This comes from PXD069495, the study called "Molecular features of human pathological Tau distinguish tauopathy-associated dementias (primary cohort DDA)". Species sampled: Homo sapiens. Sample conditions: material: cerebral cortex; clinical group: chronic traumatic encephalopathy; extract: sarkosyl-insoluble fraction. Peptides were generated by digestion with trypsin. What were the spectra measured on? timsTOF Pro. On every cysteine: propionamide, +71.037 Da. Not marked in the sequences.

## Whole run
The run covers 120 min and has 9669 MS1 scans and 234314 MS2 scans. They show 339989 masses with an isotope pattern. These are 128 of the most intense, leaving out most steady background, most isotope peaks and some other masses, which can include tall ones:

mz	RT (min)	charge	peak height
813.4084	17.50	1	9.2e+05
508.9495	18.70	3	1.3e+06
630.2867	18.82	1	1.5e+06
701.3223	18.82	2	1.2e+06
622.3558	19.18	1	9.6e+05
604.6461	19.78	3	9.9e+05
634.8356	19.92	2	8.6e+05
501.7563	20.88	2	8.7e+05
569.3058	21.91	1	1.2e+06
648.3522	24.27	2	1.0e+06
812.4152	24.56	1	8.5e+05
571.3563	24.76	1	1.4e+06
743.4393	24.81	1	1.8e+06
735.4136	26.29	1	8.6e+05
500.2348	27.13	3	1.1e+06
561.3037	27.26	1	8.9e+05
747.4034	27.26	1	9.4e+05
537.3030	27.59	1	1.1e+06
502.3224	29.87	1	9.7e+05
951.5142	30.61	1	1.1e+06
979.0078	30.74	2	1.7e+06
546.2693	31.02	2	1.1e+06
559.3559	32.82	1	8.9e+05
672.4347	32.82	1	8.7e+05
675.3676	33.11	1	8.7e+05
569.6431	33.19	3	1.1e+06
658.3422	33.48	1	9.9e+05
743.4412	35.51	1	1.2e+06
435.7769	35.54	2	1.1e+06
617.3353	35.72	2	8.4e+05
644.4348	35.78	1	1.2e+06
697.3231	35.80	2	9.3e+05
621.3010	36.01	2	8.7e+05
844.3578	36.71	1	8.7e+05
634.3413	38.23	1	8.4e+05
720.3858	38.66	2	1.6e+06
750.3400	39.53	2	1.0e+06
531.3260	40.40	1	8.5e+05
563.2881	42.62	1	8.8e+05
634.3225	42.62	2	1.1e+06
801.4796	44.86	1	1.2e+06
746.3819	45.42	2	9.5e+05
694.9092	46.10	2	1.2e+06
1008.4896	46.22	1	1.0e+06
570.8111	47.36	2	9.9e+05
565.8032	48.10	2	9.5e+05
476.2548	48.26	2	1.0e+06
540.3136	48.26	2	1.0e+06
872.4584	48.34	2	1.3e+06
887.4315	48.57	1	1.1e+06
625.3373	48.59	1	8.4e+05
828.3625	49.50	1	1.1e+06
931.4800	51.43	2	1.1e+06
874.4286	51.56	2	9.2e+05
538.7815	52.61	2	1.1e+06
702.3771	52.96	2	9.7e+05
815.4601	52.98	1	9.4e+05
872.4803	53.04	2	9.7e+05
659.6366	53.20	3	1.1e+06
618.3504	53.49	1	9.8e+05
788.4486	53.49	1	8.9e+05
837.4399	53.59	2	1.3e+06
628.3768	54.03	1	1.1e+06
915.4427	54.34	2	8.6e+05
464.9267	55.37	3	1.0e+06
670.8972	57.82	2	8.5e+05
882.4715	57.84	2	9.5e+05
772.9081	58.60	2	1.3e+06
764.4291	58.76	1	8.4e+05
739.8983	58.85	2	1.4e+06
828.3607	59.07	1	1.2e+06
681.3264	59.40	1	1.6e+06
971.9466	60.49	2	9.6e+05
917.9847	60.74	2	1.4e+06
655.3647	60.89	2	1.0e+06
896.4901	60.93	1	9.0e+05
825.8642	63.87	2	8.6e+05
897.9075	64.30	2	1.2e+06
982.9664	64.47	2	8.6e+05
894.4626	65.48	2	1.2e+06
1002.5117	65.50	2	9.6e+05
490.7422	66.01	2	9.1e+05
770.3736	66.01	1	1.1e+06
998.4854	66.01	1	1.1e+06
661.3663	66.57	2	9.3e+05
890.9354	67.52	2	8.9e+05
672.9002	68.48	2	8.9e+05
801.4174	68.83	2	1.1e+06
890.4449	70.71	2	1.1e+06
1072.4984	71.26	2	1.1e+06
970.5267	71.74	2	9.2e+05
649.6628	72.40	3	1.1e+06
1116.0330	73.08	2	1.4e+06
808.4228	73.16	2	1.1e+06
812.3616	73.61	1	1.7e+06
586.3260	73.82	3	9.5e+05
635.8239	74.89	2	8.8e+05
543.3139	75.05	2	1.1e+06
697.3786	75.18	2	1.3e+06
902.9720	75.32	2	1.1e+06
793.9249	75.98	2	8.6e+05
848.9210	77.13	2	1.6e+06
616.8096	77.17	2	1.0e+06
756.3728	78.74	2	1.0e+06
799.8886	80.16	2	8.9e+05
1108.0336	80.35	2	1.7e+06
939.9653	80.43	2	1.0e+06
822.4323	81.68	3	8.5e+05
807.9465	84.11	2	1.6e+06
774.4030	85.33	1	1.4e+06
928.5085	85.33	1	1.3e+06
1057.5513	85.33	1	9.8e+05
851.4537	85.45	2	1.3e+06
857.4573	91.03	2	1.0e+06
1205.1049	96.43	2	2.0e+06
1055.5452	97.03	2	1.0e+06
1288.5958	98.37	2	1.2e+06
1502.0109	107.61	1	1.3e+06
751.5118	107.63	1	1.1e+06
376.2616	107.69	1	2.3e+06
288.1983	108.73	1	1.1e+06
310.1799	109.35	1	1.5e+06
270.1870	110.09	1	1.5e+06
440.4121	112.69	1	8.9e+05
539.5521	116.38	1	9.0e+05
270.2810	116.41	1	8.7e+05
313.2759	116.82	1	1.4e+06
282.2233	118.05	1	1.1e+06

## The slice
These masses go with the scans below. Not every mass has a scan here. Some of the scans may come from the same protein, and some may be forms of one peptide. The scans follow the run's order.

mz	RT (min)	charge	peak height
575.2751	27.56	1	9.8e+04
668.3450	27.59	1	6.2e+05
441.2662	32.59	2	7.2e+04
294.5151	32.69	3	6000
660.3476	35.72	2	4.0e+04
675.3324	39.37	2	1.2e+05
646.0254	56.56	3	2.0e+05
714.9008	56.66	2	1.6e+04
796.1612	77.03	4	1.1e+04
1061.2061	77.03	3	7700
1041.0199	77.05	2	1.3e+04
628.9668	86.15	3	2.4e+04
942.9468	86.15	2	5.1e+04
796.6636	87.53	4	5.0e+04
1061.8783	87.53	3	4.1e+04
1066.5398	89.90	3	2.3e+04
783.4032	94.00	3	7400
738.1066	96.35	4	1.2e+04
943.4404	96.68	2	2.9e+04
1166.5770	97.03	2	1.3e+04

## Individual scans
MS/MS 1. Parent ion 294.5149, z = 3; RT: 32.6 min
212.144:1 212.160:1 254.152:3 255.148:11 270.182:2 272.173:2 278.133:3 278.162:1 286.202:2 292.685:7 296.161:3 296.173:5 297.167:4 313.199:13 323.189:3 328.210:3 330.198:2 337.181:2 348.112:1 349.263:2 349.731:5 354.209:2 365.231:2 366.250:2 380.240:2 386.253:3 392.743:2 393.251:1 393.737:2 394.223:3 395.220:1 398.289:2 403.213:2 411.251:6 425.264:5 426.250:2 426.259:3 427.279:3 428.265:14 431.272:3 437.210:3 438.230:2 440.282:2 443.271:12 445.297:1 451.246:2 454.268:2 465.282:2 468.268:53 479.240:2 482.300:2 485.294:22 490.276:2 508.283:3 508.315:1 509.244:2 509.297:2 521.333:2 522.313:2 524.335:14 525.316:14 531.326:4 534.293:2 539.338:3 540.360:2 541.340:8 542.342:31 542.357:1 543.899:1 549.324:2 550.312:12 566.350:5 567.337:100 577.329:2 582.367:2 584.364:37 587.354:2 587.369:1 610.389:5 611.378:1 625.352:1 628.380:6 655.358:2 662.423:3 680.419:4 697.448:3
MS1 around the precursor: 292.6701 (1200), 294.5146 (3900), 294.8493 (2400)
Top hit: PSIVGRPR [99%]
From: Actin, cytoplasmic 2 (ACTG1, P63261) (or a close relative)
Peak annotations: 272.173 -> y2, 485.294 -> y4, 584.364 -> y5, 292.685 -> y5 2+, 697.448 -> y6, 392.743 -> y7 2+, 454.268 -> b5, 354.209 -> b7 2+, 255.148 -> y2-NH3, 411.251 -> y3-NH3, 468.268 -> y4-NH3, 567.337 -> y5-NH3, 680.419 -> y6-NH3, 270.182 -> a3, 313.199 -> internal-VGR

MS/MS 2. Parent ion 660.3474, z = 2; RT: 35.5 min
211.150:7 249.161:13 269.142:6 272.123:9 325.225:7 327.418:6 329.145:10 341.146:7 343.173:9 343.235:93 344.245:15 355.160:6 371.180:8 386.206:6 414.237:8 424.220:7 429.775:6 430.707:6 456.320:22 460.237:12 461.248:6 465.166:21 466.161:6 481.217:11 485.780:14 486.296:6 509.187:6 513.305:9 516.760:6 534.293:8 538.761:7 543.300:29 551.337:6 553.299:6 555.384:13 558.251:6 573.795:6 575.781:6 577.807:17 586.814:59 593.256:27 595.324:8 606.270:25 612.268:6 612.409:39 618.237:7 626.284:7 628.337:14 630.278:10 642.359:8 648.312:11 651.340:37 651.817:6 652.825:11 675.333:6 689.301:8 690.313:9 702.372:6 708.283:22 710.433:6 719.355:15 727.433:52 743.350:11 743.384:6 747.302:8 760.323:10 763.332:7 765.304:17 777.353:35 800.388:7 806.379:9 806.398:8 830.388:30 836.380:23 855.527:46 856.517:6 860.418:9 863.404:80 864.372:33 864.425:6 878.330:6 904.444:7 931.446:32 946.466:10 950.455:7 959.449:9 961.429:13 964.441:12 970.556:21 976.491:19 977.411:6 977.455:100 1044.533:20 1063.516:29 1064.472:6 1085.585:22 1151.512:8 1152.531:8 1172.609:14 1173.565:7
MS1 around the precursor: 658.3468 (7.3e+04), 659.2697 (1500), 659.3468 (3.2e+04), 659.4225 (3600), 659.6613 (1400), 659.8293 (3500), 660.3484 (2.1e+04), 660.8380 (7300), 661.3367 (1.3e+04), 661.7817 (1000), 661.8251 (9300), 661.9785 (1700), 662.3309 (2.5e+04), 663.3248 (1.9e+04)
Top hit: FSDDKDGVLPVK [99%]
From: Rab3 GTPase-activating protein non-catalytic subunit (RAB3GAP2, Q9H2M9)
Peak annotations: 343.235 -> y3, 456.320 -> y4, 555.384 -> y5, 612.409 -> y6, 727.433 -> y7, 855.527 -> y8, 970.556 -> y9, 485.780 -> y9 2+, 1085.585 -> y10, 543.300 -> y10 2+, 1172.609 -> y11, 586.814 -> y11 2+, 465.166 -> b4, 593.256 -> b5, 708.283 -> b6, 765.304 -> b7, 864.372 -> b8, 977.455 -> b9, 1173.565 -> b11, 325.225 -> y3-H2O, 534.293 -> y10-H2O 2+, 577.807 -> y11-H2O 2+, 747.302 -> b7-H2O, 959.449 -> b9-H2O, 836.380 -> a8, 651.340 -> precursor-H2O 2+, 272.123 -> internal-DGV

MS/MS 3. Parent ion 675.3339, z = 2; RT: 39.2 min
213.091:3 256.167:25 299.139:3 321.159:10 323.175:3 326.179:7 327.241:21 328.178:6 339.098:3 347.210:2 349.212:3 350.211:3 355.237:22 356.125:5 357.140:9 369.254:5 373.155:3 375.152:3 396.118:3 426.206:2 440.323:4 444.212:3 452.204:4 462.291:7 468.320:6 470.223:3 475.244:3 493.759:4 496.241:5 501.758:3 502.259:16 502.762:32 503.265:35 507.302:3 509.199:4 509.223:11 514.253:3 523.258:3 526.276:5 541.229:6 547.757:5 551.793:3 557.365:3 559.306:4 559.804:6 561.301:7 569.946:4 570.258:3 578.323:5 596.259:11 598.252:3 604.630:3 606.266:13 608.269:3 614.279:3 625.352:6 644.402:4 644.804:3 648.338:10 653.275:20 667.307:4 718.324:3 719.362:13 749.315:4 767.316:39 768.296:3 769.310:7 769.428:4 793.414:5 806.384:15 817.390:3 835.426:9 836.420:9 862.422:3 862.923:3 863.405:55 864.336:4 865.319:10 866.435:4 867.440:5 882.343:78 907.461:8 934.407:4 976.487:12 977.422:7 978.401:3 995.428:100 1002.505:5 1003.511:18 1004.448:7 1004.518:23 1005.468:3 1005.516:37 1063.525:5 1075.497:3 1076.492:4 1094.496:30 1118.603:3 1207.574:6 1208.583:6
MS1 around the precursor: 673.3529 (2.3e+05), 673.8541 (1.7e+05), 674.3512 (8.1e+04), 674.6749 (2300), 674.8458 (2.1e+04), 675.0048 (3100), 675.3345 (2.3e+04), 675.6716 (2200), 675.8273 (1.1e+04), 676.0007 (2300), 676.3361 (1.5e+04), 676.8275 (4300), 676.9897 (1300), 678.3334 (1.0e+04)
Top hit: AALVIDNGSGMCK [99%]
From: Actin, cytoplasmic 2 (ACTG1, P63261)
Peak annotations: 321.159 -> y2, 452.204 -> y3, 509.223 -> y4, 596.259 -> y5, 653.275 -> y6, 767.316 -> y7, 882.343 -> y8, 995.428 -> y9, 1094.496 -> y10, 547.757 -> y10 2+, 1207.574 -> y11, 256.167 -> b3, 355.237 -> b4, 468.320 -> b5, 749.315 -> y7-H2O, 375.152 -> y7-H2O 2+, 864.336 -> y8-H2O, 865.319 -> y8-NH3, 977.422 -> y9-H2O, 978.401 -> y9-NH3, 1076.492 -> y10-H2O, 327.241 -> a4, 440.323 -> a5, 1208.583 -> y11 isotope

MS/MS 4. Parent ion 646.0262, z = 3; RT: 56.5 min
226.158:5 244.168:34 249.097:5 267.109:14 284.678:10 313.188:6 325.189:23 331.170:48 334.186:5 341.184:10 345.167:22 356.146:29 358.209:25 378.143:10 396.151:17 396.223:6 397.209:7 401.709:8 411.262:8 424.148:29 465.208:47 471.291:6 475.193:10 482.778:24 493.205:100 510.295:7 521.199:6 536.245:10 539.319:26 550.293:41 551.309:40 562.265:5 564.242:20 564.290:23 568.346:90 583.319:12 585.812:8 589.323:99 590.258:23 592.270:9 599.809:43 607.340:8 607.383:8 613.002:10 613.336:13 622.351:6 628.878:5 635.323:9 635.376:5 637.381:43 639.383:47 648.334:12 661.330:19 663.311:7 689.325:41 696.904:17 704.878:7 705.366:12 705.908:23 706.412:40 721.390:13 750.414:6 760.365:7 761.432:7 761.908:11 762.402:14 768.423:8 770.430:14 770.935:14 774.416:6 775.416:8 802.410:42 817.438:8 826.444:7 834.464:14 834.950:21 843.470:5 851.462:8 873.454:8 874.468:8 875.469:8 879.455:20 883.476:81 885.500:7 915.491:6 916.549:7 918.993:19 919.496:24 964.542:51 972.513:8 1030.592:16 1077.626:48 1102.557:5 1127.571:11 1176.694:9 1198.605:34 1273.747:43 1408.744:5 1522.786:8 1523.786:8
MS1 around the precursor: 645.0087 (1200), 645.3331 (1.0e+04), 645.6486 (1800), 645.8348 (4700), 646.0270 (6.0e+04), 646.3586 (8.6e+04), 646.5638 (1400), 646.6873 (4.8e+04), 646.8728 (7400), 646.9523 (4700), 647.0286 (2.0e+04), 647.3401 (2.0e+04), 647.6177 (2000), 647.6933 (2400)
Top hit: VAPEEHPVLLT[Dehydrated]EAPLNPK [85%]
From: Actin, cytoplasmic 2 (ACTG1, P63261) (or a close relative)
Peak annotations: 244.168 -> y2, 358.209 -> y3, 471.291 -> y4, 568.346 -> y5, 284.678 -> y5 2+, 639.383 -> y6, 768.423 -> y7, 851.462 -> y8, 964.542 -> y9, 482.778 -> y9 2+, 1077.626 -> y10, 539.319 -> y10 2+, 1176.694 -> y11, 1273.747 -> y12, 637.381 -> y12 2+, 705.908 -> y13 2+, 770.430 -> y14 2+, 834.950 -> y15 2+, 883.476 -> y16 2+, 589.323 -> y16 3+, 918.993 -> y17 2+, 613.002 -> y17 3+, 397.209 -> b4, 663.311 -> b6, 760.365 -> b7, 972.513 -> b9, 341.184 -> y3-NH3, 551.309 -> y5-NH3, 622.351 -> y6-NH3, 750.414 -> y7-H2O, 696.904 -> y13-H2O 2+, 761.432 -> y14-H2O 2+, 761.908 -> y14-NH3 2+, 826.444 -> y15-NH3 2+, 874.468 -> y16-H2O 2+, 325.189 -> internal-PLN, 334.186 -> internal-HPV, 356.146 -> internal-PEE, 378.143 -> internal-EEH-H2O, 396.151 -> internal-EEH, 396.223 -> internal-APLN, 493.205 -> internal-PEEH, 590.258 -> internal-PEEHP, 635.376 -> internal-PVLLT[Dehydrated]E, 689.325 -> internal-PEEHPV, 613.336 -> y17 3+ isotope, 770.935 -> y14 2+ isotope, 919.496 -> y17 2+ isotope

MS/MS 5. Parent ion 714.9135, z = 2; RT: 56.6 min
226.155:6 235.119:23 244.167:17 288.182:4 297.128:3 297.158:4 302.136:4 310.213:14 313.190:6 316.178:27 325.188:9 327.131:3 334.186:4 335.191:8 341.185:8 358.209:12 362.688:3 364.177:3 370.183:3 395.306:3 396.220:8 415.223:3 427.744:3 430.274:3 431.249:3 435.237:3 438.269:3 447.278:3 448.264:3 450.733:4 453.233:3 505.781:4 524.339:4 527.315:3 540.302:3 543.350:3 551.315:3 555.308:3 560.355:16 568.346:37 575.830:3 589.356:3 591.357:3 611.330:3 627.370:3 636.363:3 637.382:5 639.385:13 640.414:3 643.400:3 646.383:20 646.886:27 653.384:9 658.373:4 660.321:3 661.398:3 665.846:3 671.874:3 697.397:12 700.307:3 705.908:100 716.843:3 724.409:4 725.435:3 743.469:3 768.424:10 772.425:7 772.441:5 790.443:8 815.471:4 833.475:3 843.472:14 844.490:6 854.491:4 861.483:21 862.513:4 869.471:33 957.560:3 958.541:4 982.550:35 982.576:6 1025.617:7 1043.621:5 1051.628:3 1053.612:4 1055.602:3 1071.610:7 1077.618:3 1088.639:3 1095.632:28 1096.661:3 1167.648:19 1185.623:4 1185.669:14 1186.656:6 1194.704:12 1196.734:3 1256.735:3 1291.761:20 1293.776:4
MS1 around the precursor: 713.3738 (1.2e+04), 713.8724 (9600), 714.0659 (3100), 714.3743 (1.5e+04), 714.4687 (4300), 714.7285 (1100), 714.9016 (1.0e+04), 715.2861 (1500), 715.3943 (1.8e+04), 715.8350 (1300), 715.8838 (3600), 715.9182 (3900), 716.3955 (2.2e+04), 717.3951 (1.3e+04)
Against scan 4, the neutral mass is about 507.24 Da lighter. The peaks in common include that scan's y2, y3, y5, y6 and y7.
Top hit: HPVLLTEAPLNPK [99%]
From: Actin, cytoplasmic 2 (ACTG1, P63261) (or a close relative)
Peak annotations: 244.167 -> y2, 358.209 -> y3, 568.346 -> y5, 639.385 -> y6, 768.424 -> y7, 869.471 -> y8, 435.237 -> y8 2+, 982.550 -> y9, 1095.632 -> y10, 1194.704 -> y11, 1291.761 -> y12, 646.383 -> y12 2+, 235.119 -> b2, 334.186 -> b3, 447.278 -> b4, 560.355 -> b5, 661.398 -> b6, 790.443 -> b7, 861.483 -> b8, 431.249 -> b8 2+, 958.541 -> b9, 1071.610 -> b10, 1185.669 -> b11, 226.155 -> y2-H2O, 341.185 -> y3-NH3, 551.315 -> y5-NH3, 1077.618 -> y10-H2O, 589.356 -> y11-NH3 2+, 637.382 -> y12-H2O 2+, 316.178 -> b3-H2O, 643.400 -> b6-H2O, 772.441 -> b7-H2O, 843.472 -> b8-H2O, 1053.612 -> b10-H2O, 527.315 -> b10-H2O 2+, 1167.648 -> b11-H2O, 1043.621 -> a10, 705.908 -> precursor-H2O 2+, 302.136 -> internal-TEA, 310.213 -> internal-PVL, 325.188 -> internal-PLN, 653.384 -> internal-PVLLTE, 646.886 -> y12 2+ isotope

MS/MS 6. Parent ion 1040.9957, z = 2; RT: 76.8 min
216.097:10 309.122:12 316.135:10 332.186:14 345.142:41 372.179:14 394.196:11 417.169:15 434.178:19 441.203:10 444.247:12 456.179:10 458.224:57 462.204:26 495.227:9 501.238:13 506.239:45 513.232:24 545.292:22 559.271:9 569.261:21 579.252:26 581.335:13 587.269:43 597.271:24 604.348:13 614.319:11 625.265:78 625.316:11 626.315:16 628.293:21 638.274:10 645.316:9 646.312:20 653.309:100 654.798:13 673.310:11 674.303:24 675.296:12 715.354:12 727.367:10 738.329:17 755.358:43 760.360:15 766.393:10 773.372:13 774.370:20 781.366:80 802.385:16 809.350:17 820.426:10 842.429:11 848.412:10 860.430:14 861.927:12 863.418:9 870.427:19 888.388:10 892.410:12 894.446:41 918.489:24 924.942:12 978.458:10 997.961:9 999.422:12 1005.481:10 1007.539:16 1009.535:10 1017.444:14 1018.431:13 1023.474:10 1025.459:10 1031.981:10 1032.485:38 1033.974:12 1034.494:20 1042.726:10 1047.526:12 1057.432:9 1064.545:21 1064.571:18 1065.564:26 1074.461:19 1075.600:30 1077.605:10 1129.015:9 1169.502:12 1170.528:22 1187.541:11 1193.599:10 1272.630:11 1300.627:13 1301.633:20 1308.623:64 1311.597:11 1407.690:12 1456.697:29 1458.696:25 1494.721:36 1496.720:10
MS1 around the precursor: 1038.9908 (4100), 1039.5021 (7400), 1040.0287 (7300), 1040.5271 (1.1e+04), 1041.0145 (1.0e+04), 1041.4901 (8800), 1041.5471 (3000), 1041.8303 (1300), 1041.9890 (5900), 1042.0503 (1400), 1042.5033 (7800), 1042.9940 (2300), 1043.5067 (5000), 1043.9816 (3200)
Top hit: SQELESVDEGLLQFCANK [99%]
From: Rab3 GTPase-activating protein non-catalytic subunit (RAB3GAP2, Q9H2M9)
Peak annotations: 506.239 -> y4, 653.309 -> y5, 781.366 -> y6, 894.446 -> y7, 1007.539 -> y8, 1064.545 -> y9, 1193.599 -> y10, 1308.623 -> y11, 1407.690 -> y12, 1494.721 -> y13, 216.097 -> b2, 345.142 -> b3, 458.224 -> b4, 587.269 -> b5, 674.303 -> b6, 773.372 -> b7, 888.388 -> b8, 1017.444 -> b9, 1074.461 -> b10, 1187.541 -> b11, 1300.627 -> b12, 1047.526 -> y9-NH3, 646.312 -> y11-NH3 2+, 860.430 -> y15-NH3 2+, 924.942 -> y16-NH3 2+, 441.203 -> b4-NH3, 569.261 -> b5-H2O, 755.358 -> b7-H2O, 999.422 -> b9-H2O, 1057.432 -> b10-NH3, 1170.528 -> b11-NH3, 559.271 -> a5, 1272.630 -> a12, 1031.981 -> precursor-H2O 2+, 1032.485 -> precursor-NH3 2+, 372.179 -> internal-ELE, 1301.633 -> b12 isotope

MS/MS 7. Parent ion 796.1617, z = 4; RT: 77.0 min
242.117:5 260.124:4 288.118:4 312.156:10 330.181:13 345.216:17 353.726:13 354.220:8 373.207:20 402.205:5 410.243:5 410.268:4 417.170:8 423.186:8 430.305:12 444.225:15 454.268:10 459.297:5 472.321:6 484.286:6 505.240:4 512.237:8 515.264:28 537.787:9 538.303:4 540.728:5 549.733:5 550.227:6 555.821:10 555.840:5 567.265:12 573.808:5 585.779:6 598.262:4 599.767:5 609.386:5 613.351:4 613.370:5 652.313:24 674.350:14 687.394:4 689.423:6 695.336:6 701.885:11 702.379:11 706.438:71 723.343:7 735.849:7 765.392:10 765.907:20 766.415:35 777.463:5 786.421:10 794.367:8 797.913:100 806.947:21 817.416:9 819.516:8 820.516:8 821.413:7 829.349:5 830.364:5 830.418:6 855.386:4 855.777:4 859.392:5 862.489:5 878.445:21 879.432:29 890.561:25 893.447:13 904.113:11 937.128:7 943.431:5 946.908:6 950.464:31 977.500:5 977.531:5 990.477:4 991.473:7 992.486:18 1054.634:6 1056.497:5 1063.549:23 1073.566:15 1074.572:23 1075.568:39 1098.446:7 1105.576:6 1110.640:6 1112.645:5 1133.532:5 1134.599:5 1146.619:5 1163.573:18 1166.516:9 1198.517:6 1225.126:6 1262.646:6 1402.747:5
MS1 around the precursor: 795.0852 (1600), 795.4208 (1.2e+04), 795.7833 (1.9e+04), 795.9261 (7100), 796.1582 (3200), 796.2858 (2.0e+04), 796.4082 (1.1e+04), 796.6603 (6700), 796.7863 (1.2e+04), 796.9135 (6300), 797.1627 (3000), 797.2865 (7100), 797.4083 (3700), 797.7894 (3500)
Top hit: TTGIVM[Oxidation]DSGDGVT[Dehydrated]HTVPIYEGYALPHAILR [10%] / TTGIVM[Oxidation]DSGDGVTHT[Dehydrated]VPIYEGYALPHAILR [10%] / TTGIVM[Oxidation]DS[Dehydrated]GDGVTHTVPIYEGYALPHAILR [5%] / TTGIVM[Oxidation]D[Dehydrated]SGDGVTHTVPIYEGYALPHAILR [5%]
Too few site-determining ions to place the modification firmly.
From: Actin, cytoplasmic 2 (ACTG1, P63261) (or a close relative), if the peptide is right
Peak annotations (first sequence): 472.321 -> y4, 609.386 -> y5, 706.438 -> y6, 353.726 -> y6 2+, 819.516 -> y7, 410.268 -> y7 2+, 890.561 -> y8, 1110.640 -> y10, 555.821 -> y10 2+, 1402.747 -> y12, 701.885 -> y12 2+, 806.947 -> y14 2+, 538.303 -> y14 3+, 937.128 -> y26 3+, 260.124 -> b3, 373.207 -> b4, 904.113 -> b26 3+, 689.423 -> y6-NH3, 242.117 -> b3-H2O, 454.268 -> b5-H2O, 345.216 -> a4, 820.516 -> y7 isotope

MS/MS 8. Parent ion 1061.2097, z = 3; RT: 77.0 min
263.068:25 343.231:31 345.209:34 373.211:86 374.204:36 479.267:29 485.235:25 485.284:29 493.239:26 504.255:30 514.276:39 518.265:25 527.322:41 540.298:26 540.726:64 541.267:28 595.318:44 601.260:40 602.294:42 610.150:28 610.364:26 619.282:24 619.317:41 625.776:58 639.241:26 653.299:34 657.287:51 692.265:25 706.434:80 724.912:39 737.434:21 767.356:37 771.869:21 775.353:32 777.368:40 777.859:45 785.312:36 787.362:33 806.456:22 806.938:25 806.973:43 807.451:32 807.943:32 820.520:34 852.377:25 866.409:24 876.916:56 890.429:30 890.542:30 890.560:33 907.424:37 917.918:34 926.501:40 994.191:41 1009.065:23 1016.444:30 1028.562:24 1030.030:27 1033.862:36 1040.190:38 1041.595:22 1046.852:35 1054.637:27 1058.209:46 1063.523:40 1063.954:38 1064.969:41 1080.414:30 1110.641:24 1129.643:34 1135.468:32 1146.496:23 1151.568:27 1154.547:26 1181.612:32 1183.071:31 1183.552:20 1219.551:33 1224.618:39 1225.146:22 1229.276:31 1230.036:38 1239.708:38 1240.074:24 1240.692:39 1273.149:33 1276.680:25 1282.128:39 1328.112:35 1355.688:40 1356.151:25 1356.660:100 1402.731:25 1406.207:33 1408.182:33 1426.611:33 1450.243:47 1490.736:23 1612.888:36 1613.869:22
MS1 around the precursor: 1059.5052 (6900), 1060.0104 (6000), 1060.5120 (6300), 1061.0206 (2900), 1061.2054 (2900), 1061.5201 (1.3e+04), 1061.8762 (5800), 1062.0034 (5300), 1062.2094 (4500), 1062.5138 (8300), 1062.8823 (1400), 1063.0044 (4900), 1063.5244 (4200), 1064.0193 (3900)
Top hit: TTGIVM[Oxidation]DSGDGVTHT[Dehydrated]VPIYEGYALPHAILR [10%] / TTGIVM[Oxidation]DSGDGVT[Dehydrated]HTVPIYEGYALPHAILR [10%] / TTGIVM[Oxidation]DS[Dehydrated]GDGVTHTVPIYEGYALPHAILR [5%] / TTGIVM[Oxidation]DSGD[Dehydrated]GVTHTVPIYEGYALPHAILR [5%]
Too few site-determining ions to place the modification firmly.
From: Actin, cytoplasmic 2 (ACTG1, P63261) (or a close relative), if the peptide is right
Peak annotations (first sequence): 706.434 -> y6, 890.560 -> y8, 527.322 -> y9 2+, 1110.641 -> y10, 1239.708 -> y11, 1402.731 -> y12, 1612.888 -> y14, 806.938 -> y14 2+, 1224.618 -> y23 2+, 1282.128 -> y24 2+, 1355.688 -> y25 2+, 373.211 -> b4, 619.317 -> b6, 890.429 -> b18 2+, 345.209 -> y6-NH3 2+, 1273.149 -> y24-H2O 2+

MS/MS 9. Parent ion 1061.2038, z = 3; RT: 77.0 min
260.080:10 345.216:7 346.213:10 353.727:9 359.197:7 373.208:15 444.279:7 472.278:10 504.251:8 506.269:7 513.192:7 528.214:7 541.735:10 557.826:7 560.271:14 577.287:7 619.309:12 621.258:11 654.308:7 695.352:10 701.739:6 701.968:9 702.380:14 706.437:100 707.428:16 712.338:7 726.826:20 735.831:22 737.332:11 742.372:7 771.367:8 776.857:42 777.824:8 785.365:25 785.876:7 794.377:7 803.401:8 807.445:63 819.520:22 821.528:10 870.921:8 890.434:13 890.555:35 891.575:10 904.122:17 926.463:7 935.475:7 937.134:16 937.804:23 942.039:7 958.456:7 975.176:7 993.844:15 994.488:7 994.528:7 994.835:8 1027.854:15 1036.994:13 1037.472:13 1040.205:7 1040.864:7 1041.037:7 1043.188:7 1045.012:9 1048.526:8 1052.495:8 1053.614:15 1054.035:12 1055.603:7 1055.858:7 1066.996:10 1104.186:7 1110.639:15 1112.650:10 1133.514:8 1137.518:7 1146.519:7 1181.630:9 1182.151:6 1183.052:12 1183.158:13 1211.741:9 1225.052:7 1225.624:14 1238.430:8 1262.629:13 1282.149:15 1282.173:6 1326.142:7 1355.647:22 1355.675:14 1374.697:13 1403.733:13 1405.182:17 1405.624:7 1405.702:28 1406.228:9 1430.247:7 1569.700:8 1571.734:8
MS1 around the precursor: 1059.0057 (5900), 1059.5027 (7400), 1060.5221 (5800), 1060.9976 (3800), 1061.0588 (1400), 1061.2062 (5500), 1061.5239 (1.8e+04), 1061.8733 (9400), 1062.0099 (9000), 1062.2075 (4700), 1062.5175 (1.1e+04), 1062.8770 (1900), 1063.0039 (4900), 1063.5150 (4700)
Top hit: TTGIVM[Oxidation]DSGDGVT[Dehydrated]HTVPIYEGYALPHAILR [10%] / TTGIVM[Oxidation]DSGDGVTHT[Dehydrated]VPIYEGYALPHAILR [10%] / TTGIVM[Oxidation]DS[Dehydrated]GDGVTHTVPIYEGYALPHAILR [5%] / TTGIVM[Oxidation]D[Dehydrated]SGDGVTHTVPIYEGYALPHAILR [5%]
Too few site-determining ions to place the modification firmly.
From: Actin, cytoplasmic 2 (ACTG1, P63261) (or a close relative), if the peptide is right
Peak annotations (first sequence): 706.437 -> y6, 353.727 -> y6 2+, 819.520 -> y7, 890.555 -> y8, 1053.614 -> y9, 1110.639 -> y10, 1282.149 -> y24 2+, 1355.675 -> y25 2+, 1405.182 -> y26 2+, 993.844 -> y28 3+, 373.208 -> b4, 472.278 -> b5, 619.309 -> b6, 735.831 -> b15 2+, 1569.700 -> b16, 785.365 -> b16 2+, 890.434 -> b18 2+, 1146.519 -> b22 2+, 1355.647 -> b26 2+, 726.826 -> b15-H2O 2+, 1137.518 -> b22-H2O 2+, 444.279 -> a5, 560.271 -> internal-PIYEG

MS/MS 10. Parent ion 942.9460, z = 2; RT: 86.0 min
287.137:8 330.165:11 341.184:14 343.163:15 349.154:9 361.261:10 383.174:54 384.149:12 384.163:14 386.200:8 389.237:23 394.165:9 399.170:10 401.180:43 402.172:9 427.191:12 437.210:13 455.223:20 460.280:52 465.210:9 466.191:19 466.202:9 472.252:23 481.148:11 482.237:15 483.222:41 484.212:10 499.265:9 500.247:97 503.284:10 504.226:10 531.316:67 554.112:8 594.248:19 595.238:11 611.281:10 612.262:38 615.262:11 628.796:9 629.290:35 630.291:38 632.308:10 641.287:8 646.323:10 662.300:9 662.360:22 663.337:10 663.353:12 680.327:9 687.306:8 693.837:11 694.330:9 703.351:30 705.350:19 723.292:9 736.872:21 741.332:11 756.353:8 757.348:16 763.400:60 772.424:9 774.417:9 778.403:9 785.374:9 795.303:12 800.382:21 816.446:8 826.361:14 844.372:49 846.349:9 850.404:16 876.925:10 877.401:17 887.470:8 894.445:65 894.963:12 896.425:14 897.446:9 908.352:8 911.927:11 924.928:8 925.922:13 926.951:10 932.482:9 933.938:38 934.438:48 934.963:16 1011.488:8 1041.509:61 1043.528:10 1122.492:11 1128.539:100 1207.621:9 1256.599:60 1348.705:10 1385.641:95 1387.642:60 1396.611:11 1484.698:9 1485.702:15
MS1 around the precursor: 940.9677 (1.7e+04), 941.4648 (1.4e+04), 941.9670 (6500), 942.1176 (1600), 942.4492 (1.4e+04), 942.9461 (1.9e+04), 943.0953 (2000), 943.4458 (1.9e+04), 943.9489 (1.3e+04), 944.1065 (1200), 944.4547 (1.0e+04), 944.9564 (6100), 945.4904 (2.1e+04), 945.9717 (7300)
Top hit: NATNVEQSFMTMAAEIK [99%]
From: Ras-related protein Rab-1A (RAB1A, P62820)
Peak annotations: 389.237 -> y3, 460.280 -> y4, 531.316 -> y5, 662.360 -> y6, 763.400 -> y7, 894.445 -> y8, 1041.509 -> y9, 1128.539 -> y10, 1256.599 -> y11, 628.796 -> y11 2+, 1385.641 -> y12, 1484.698 -> y13, 850.404 -> y15 2+, 287.137 -> b3, 401.180 -> b4, 500.247 -> b5, 629.290 -> b6, 757.348 -> b7, 844.372 -> b8, 1122.492 -> b10, 877.401 -> y8-NH3, 876.925 -> y16-H2O 2+, 383.174 -> b4-H2O, 384.149 -> b4-NH3, 482.237 -> b5-H2O, 483.222 -> b5-NH3, 611.281 -> b6-H2O, 612.262 -> b6-NH3, 826.361 -> b8-H2O, 472.252 -> a5, 933.938 -> precursor-H2O 2+, 934.438 -> precursor-NH3 2+, 343.163 -> internal-NVE, 386.200 -> internal-ATNV, 1485.702 -> y13 isotope

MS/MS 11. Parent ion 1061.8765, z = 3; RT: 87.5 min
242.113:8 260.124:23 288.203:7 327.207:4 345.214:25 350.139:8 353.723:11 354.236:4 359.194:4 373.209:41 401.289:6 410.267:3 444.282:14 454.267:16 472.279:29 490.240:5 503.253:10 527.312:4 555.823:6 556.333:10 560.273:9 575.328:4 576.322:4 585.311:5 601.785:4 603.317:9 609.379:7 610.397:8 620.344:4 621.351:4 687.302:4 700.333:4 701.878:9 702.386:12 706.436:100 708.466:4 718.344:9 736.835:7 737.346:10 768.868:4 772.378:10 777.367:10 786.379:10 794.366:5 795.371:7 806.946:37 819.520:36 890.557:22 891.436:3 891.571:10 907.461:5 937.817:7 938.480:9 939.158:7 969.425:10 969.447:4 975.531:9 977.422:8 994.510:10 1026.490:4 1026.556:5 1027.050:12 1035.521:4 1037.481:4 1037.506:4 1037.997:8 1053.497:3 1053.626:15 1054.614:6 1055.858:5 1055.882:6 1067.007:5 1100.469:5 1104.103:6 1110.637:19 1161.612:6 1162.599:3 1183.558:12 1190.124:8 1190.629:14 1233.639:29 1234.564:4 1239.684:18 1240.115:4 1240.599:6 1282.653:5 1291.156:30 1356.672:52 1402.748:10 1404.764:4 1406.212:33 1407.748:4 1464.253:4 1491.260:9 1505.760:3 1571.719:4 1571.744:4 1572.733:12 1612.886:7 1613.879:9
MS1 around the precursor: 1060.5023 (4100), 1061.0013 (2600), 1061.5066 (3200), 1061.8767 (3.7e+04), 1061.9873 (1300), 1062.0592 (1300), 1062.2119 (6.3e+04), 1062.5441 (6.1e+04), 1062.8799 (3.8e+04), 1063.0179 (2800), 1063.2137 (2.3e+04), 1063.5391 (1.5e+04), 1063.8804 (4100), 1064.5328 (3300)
Top hit: TTGIVMDSGDGVTHTVPIYEGYALPHAILR [99%]
From: Actin, cytoplasmic 2 (ACTG1, P63261) (or a close relative)
Peak annotations: 288.203 -> y2, 401.289 -> y3, 609.379 -> y5, 706.436 -> y6, 353.723 -> y6 2+, 819.520 -> y7, 410.267 -> y7 2+, 890.557 -> y8, 1053.626 -> y9, 527.312 -> y9 2+, 1110.637 -> y10, 555.823 -> y10 2+, 1239.684 -> y11, 620.344 -> y11 2+, 1402.748 -> y12, 701.878 -> y12 2+, 1612.886 -> y14, 806.946 -> y14 2+, 975.531 -> y17 2+, 1104.103 -> y20 2+, 1161.612 -> y21 2+, 1190.124 -> y22 2+, 1233.639 -> y23 2+, 1291.156 -> y24 2+, 1406.212 -> y26 2+, 1491.260 -> y28 2+, 994.510 -> y28 3+, 260.124 -> b3, 373.209 -> b4, 472.279 -> b5, 603.317 -> b6, 718.344 -> b7, 977.422 -> b10, 1234.564 -> b13, 736.835 -> b15 2+, 1571.744 -> b16, 786.379 -> b16 2+, 891.436 -> b18 2+, 1037.481 -> b20 2+, 345.214 -> y6-NH3 2+, 1282.653 -> y24-NH3 2+, 242.113 -> b3-H2O, 454.267 -> b5-H2O, 585.311 -> b6-H2O, 700.333 -> b7-H2O, 777.367 -> b16-H2O 2+, 444.282 -> a5, 1055.882 -> precursor-H2O 3+, 503.253 -> internal-PIYE, 560.273 -> internal-PIYEG, 702.386 -> y12 2+ isotope, 1190.629 -> y22 2+ isotope, 1613.879 -> y14 isotope

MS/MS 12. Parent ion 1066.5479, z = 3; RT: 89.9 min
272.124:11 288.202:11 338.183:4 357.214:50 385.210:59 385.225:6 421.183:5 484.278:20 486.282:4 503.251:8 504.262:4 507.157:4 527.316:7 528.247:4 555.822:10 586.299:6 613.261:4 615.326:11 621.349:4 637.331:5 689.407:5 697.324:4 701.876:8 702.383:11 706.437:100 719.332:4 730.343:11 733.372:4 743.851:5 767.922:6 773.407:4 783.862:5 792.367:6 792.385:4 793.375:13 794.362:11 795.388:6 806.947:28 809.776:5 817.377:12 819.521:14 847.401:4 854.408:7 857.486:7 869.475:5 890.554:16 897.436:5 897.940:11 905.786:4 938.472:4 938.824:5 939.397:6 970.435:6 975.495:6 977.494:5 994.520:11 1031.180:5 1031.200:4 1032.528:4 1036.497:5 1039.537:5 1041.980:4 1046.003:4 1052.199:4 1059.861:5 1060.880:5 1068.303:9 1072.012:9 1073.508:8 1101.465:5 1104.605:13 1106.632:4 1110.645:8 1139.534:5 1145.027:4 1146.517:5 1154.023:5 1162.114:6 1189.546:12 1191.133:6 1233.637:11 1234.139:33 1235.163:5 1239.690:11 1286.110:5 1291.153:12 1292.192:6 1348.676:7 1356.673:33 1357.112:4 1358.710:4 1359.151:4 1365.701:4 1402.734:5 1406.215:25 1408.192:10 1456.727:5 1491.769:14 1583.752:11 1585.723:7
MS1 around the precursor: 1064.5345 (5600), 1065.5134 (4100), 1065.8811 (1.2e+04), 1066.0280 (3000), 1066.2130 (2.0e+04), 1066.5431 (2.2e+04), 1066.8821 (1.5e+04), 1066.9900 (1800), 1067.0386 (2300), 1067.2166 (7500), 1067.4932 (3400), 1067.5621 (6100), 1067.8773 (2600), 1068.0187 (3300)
Top hit: unknown

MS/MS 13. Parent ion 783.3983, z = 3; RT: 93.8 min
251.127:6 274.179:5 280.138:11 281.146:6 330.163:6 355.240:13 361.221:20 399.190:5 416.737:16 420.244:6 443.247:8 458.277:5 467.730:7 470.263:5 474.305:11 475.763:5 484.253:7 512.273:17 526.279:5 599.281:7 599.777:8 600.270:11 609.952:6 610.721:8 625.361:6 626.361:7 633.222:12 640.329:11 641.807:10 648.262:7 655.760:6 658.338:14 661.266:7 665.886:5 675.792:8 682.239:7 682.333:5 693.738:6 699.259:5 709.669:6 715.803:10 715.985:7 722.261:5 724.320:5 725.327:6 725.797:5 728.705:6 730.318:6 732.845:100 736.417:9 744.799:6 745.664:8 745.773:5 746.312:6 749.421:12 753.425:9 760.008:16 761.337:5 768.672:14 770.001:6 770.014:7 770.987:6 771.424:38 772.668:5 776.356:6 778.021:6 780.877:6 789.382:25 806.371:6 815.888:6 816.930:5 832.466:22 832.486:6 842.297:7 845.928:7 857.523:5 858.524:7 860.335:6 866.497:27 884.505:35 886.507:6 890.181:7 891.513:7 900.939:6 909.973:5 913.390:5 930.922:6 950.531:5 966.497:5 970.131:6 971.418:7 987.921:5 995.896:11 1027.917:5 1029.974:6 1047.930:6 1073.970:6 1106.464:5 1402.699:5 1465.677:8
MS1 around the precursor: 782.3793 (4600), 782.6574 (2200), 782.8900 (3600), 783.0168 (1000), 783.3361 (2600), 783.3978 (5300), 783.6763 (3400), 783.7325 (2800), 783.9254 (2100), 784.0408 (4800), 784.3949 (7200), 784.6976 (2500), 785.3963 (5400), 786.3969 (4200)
Top hit: DLTSIQLLPSGEM[Oxidation]DPNFISVR [90%]
From: Rab3 GTPase-activating protein non-catalytic subunit (RAB3GAP2, Q9H2M9)
Peak annotations: 361.221 -> y3, 474.305 -> y4, 832.466 -> y7, 416.737 -> y7 2+, 732.845 -> y13 2+, 789.382 -> y14 2+, 845.928 -> y15 2+, 966.497 -> y17 2+, 330.163 -> b3, 658.338 -> b6, 771.424 -> b7, 884.505 -> b8, 675.792 -> y12-NH3 2+, 724.320 -> y13-NH3 2+, 780.877 -> y14-NH3 2+, 900.939 -> y16-H2O 2+, 399.190 -> b4-H2O, 512.273 -> b5-H2O, 640.329 -> b6-H2O, 753.425 -> b7-H2O, 866.497 -> b8-H2O

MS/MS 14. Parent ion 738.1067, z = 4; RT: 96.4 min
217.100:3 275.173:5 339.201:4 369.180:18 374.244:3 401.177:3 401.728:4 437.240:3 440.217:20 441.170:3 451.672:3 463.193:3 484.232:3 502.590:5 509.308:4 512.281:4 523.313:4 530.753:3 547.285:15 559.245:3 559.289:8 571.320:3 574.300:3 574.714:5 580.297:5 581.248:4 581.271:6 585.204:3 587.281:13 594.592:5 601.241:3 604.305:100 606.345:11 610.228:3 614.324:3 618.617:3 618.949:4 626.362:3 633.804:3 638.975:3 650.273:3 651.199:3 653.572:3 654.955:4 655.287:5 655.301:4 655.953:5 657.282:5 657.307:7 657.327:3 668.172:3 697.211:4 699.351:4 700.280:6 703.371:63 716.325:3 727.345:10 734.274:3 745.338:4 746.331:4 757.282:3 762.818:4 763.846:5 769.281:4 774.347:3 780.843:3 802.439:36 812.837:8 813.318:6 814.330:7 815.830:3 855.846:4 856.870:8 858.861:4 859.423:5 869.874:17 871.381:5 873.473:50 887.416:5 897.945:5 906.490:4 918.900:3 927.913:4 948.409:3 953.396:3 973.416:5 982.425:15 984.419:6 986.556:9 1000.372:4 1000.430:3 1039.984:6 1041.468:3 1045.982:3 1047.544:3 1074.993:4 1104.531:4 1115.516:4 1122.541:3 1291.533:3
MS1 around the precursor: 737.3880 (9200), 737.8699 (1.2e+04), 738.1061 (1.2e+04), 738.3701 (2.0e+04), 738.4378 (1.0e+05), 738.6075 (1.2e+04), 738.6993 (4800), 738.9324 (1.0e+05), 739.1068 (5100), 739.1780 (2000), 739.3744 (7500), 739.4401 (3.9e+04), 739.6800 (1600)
Top hit: [Acetyl]-M[Oxidation]PLLTQQIQDEDDQYSLVASLDNVR [50%] / [Acetyl]-M[Oxidation]PLLTQQIQDEDDQYSLAVSLDNVR [5%]
These differ by one swap of neighbours.
From: Cell cycle checkpoint protein RAD1 (RAD1, O60671), if the peptide is right
Peak annotations (first sequence): 703.371 -> y6, 873.473 -> y8, 437.240 -> y8 2+, 986.556 -> y9, 1104.531 -> y19 2+, 614.324 -> b5

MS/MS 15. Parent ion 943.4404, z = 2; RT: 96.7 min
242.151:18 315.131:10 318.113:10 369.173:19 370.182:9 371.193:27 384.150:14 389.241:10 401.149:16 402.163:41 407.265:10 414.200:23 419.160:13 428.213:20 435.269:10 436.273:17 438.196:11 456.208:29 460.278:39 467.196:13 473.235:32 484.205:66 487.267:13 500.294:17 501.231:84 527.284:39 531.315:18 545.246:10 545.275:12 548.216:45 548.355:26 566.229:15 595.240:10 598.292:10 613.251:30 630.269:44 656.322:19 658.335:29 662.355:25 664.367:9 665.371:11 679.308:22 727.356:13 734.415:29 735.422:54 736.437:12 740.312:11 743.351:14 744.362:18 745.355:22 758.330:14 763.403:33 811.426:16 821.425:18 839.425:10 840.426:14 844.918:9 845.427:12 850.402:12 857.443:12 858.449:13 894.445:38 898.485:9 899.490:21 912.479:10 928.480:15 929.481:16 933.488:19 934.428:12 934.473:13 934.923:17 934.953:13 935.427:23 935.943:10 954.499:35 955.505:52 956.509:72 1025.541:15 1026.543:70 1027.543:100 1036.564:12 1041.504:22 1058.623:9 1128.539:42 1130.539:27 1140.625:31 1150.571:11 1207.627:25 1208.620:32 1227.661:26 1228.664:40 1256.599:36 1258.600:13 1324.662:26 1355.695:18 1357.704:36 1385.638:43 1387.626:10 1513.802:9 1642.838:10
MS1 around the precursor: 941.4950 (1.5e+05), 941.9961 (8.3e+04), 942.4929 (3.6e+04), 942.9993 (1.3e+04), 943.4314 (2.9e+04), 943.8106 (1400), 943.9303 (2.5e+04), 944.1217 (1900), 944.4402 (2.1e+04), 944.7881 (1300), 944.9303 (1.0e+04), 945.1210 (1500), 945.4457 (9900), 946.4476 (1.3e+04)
Compared with scan 10, the neutral mass is about 0.99 Da heavier. Recurring here: scan 10's y6, y7, y8, y9, y10, y11, y12 and y15 2+. Shifted by that mass: that scan's b4 to 402.163, b5 to 501.231, b6 to 630.269, b7 to 758.330.
Top hit: N[Deamidated]ATNVEQSFMTMAAEIK [90%] / NATN[Deamidated]VEQSFMTMAAEIK [10%]
Too few site-determining ions to place the modification firmly.
From: Ras-related protein Rab-1A (RAB1A, P62820)
Peak annotations (first sequence): 389.241 -> y3, 460.278 -> y4, 531.315 -> y5, 662.355 -> y6, 763.403 -> y7, 894.445 -> y8, 1041.504 -> y9, 1128.539 -> y10, 1256.599 -> y11, 1385.638 -> y12, 850.402 -> y15 2+, 402.163 -> b4, 501.231 -> b5, 630.269 -> b6, 758.330 -> b7, 384.150 -> b4-H2O, 484.205 -> b5-NH3, 613.251 -> b6-NH3, 740.312 -> b7-H2O, 473.235 -> a5, 934.428 -> precursor-H2O 2+, 934.923 -> precursor-NH3 2+, 467.196 -> internal-SFMT, 935.427 -> precursor-NH3 2+ isotope

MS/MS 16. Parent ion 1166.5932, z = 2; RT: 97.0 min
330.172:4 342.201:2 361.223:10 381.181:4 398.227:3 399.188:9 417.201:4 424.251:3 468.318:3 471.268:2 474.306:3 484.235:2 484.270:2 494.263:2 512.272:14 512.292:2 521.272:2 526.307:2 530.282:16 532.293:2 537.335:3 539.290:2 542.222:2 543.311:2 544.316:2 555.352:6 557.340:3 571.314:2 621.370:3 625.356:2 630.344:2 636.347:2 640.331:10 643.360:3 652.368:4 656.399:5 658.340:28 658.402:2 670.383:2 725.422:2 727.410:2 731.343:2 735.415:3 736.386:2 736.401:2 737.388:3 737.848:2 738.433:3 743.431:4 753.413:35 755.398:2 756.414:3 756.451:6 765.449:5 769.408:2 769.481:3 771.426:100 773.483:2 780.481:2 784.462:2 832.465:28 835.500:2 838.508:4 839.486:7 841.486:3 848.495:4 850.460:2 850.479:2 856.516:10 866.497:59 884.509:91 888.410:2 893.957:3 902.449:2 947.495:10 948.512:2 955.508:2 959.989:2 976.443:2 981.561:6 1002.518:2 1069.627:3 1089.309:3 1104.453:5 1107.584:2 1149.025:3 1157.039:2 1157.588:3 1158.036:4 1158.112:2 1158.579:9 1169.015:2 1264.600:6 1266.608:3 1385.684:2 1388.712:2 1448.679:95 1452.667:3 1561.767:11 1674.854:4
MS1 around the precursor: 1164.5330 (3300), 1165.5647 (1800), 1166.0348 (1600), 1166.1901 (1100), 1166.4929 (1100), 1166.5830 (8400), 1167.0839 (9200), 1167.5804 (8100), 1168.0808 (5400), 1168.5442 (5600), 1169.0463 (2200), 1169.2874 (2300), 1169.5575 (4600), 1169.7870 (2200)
Relative to scan 13, the neutral mass is about 16.00 Da lighter. The peaks in common include that scan's b6, b7, b8, y3, y4 and y7.
Top hit: DLTSIQLLPSGEMDPNFISVR [99%]
From: Rab3 GTPase-activating protein non-catalytic subunit (RAB3GAP2, Q9H2M9)
Peak annotations: 361.223 -> y3, 474.306 -> y4, 621.370 -> y5, 735.415 -> y6, 832.465 -> y7, 947.495 -> y8, 1264.600 -> y11, 1448.679 -> y13, 1561.767 -> y14, 1674.854 -> y15, 417.201 -> b4, 530.282 -> b5, 658.340 -> b6, 771.426 -> b7, 884.509 -> b8, 981.561 -> b9, 1385.684 -> b13, 399.188 -> b4-H2O, 512.272 -> b5-H2O, 640.331 -> b6-H2O, 753.413 -> b7-H2O, 866.497 -> b8-H2O, 630.344 -> a6, 743.431 -> a7, 856.516 -> a8, 1157.588 -> precursor-H2O 2+, 468.318 -> internal-IQLL

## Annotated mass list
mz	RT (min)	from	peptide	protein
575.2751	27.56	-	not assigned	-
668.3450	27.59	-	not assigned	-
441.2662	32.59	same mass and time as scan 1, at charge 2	PSIVGRPR	ACTG1 (or a close relative)
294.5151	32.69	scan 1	PSIVGRPR	ACTG1 (or a close relative)
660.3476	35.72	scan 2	FSDDKDGVLPVK	RAB3GAP2
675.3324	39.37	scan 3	AALVIDNGSGMCK	ACTG1
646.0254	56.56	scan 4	VAPEEHPVLLT[Dehydrated]EAPLNPK	ACTG1 (or a close relative)
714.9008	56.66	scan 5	HPVLLTEAPLNPK	ACTG1 (or a close relative)
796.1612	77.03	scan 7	TTGIVM[Oxidation]DSGDGVT[Dehydrated]HTVPIYEGYALPHAILR (only a guess)	ACTG1 (or a close relative), if the peptide is right
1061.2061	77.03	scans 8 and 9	TTGIVM[Oxidation]DSGDGVTHT[Dehydrated]VPIYEGYALPHAILR (only a guess)	ACTG1 (or a close relative), if the peptide is right
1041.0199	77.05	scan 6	SQELESVDEGLLQFCANK	RAB3GAP2
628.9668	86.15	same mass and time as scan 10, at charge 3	NATNVEQSFMTMAAEIK	RAB1A
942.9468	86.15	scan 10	NATNVEQSFMTMAAEIK	RAB1A
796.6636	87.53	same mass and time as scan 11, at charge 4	TTGIVMDSGDGVTHTVPIYEGYALPHAILR	ACTG1 (or a close relative)
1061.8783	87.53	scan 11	TTGIVMDSGDGVTHTVPIYEGYALPHAILR	ACTG1 (or a close relative)
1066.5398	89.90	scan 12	not assigned	-
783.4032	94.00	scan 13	DLTSIQLLPSGEM[Oxidation]DPNFISVR	RAB3GAP2
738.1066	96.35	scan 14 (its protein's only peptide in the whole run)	[Acetyl]-M[Oxidation]PLLTQQIQDEDDQYSLVASLDNVR (uncertain)	RAD1, if the peptide is right (rests on one peptide)
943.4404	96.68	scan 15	N[Deamidated]ATNVEQSFMTMAAEIK (site uncertain)	RAB1A
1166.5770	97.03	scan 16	DLTSIQLLPSGEMDPNFISVR	RAB3GAP2

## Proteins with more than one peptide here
- Scans 1, 3, 4, 5 and 11: 5 peptides of Actin, cytoplasmic 2 (ACTG1, P63261). These scans cover residues 6-18, 32-39, 96-113 and 148-177 of its 375 residues. 4 of the peptides could also come from a close relative. Scans 7, 8 and 9 may belong here too.
- Scans 2, 6, 13 and 16: 3 peptides of Rab3 GTPase-activating protein non-catalytic subunit (RAB3GAP2, Q9H2M9). These scans cover residues 622-639, 700-711 and 1193-1213 of its 1393 residues.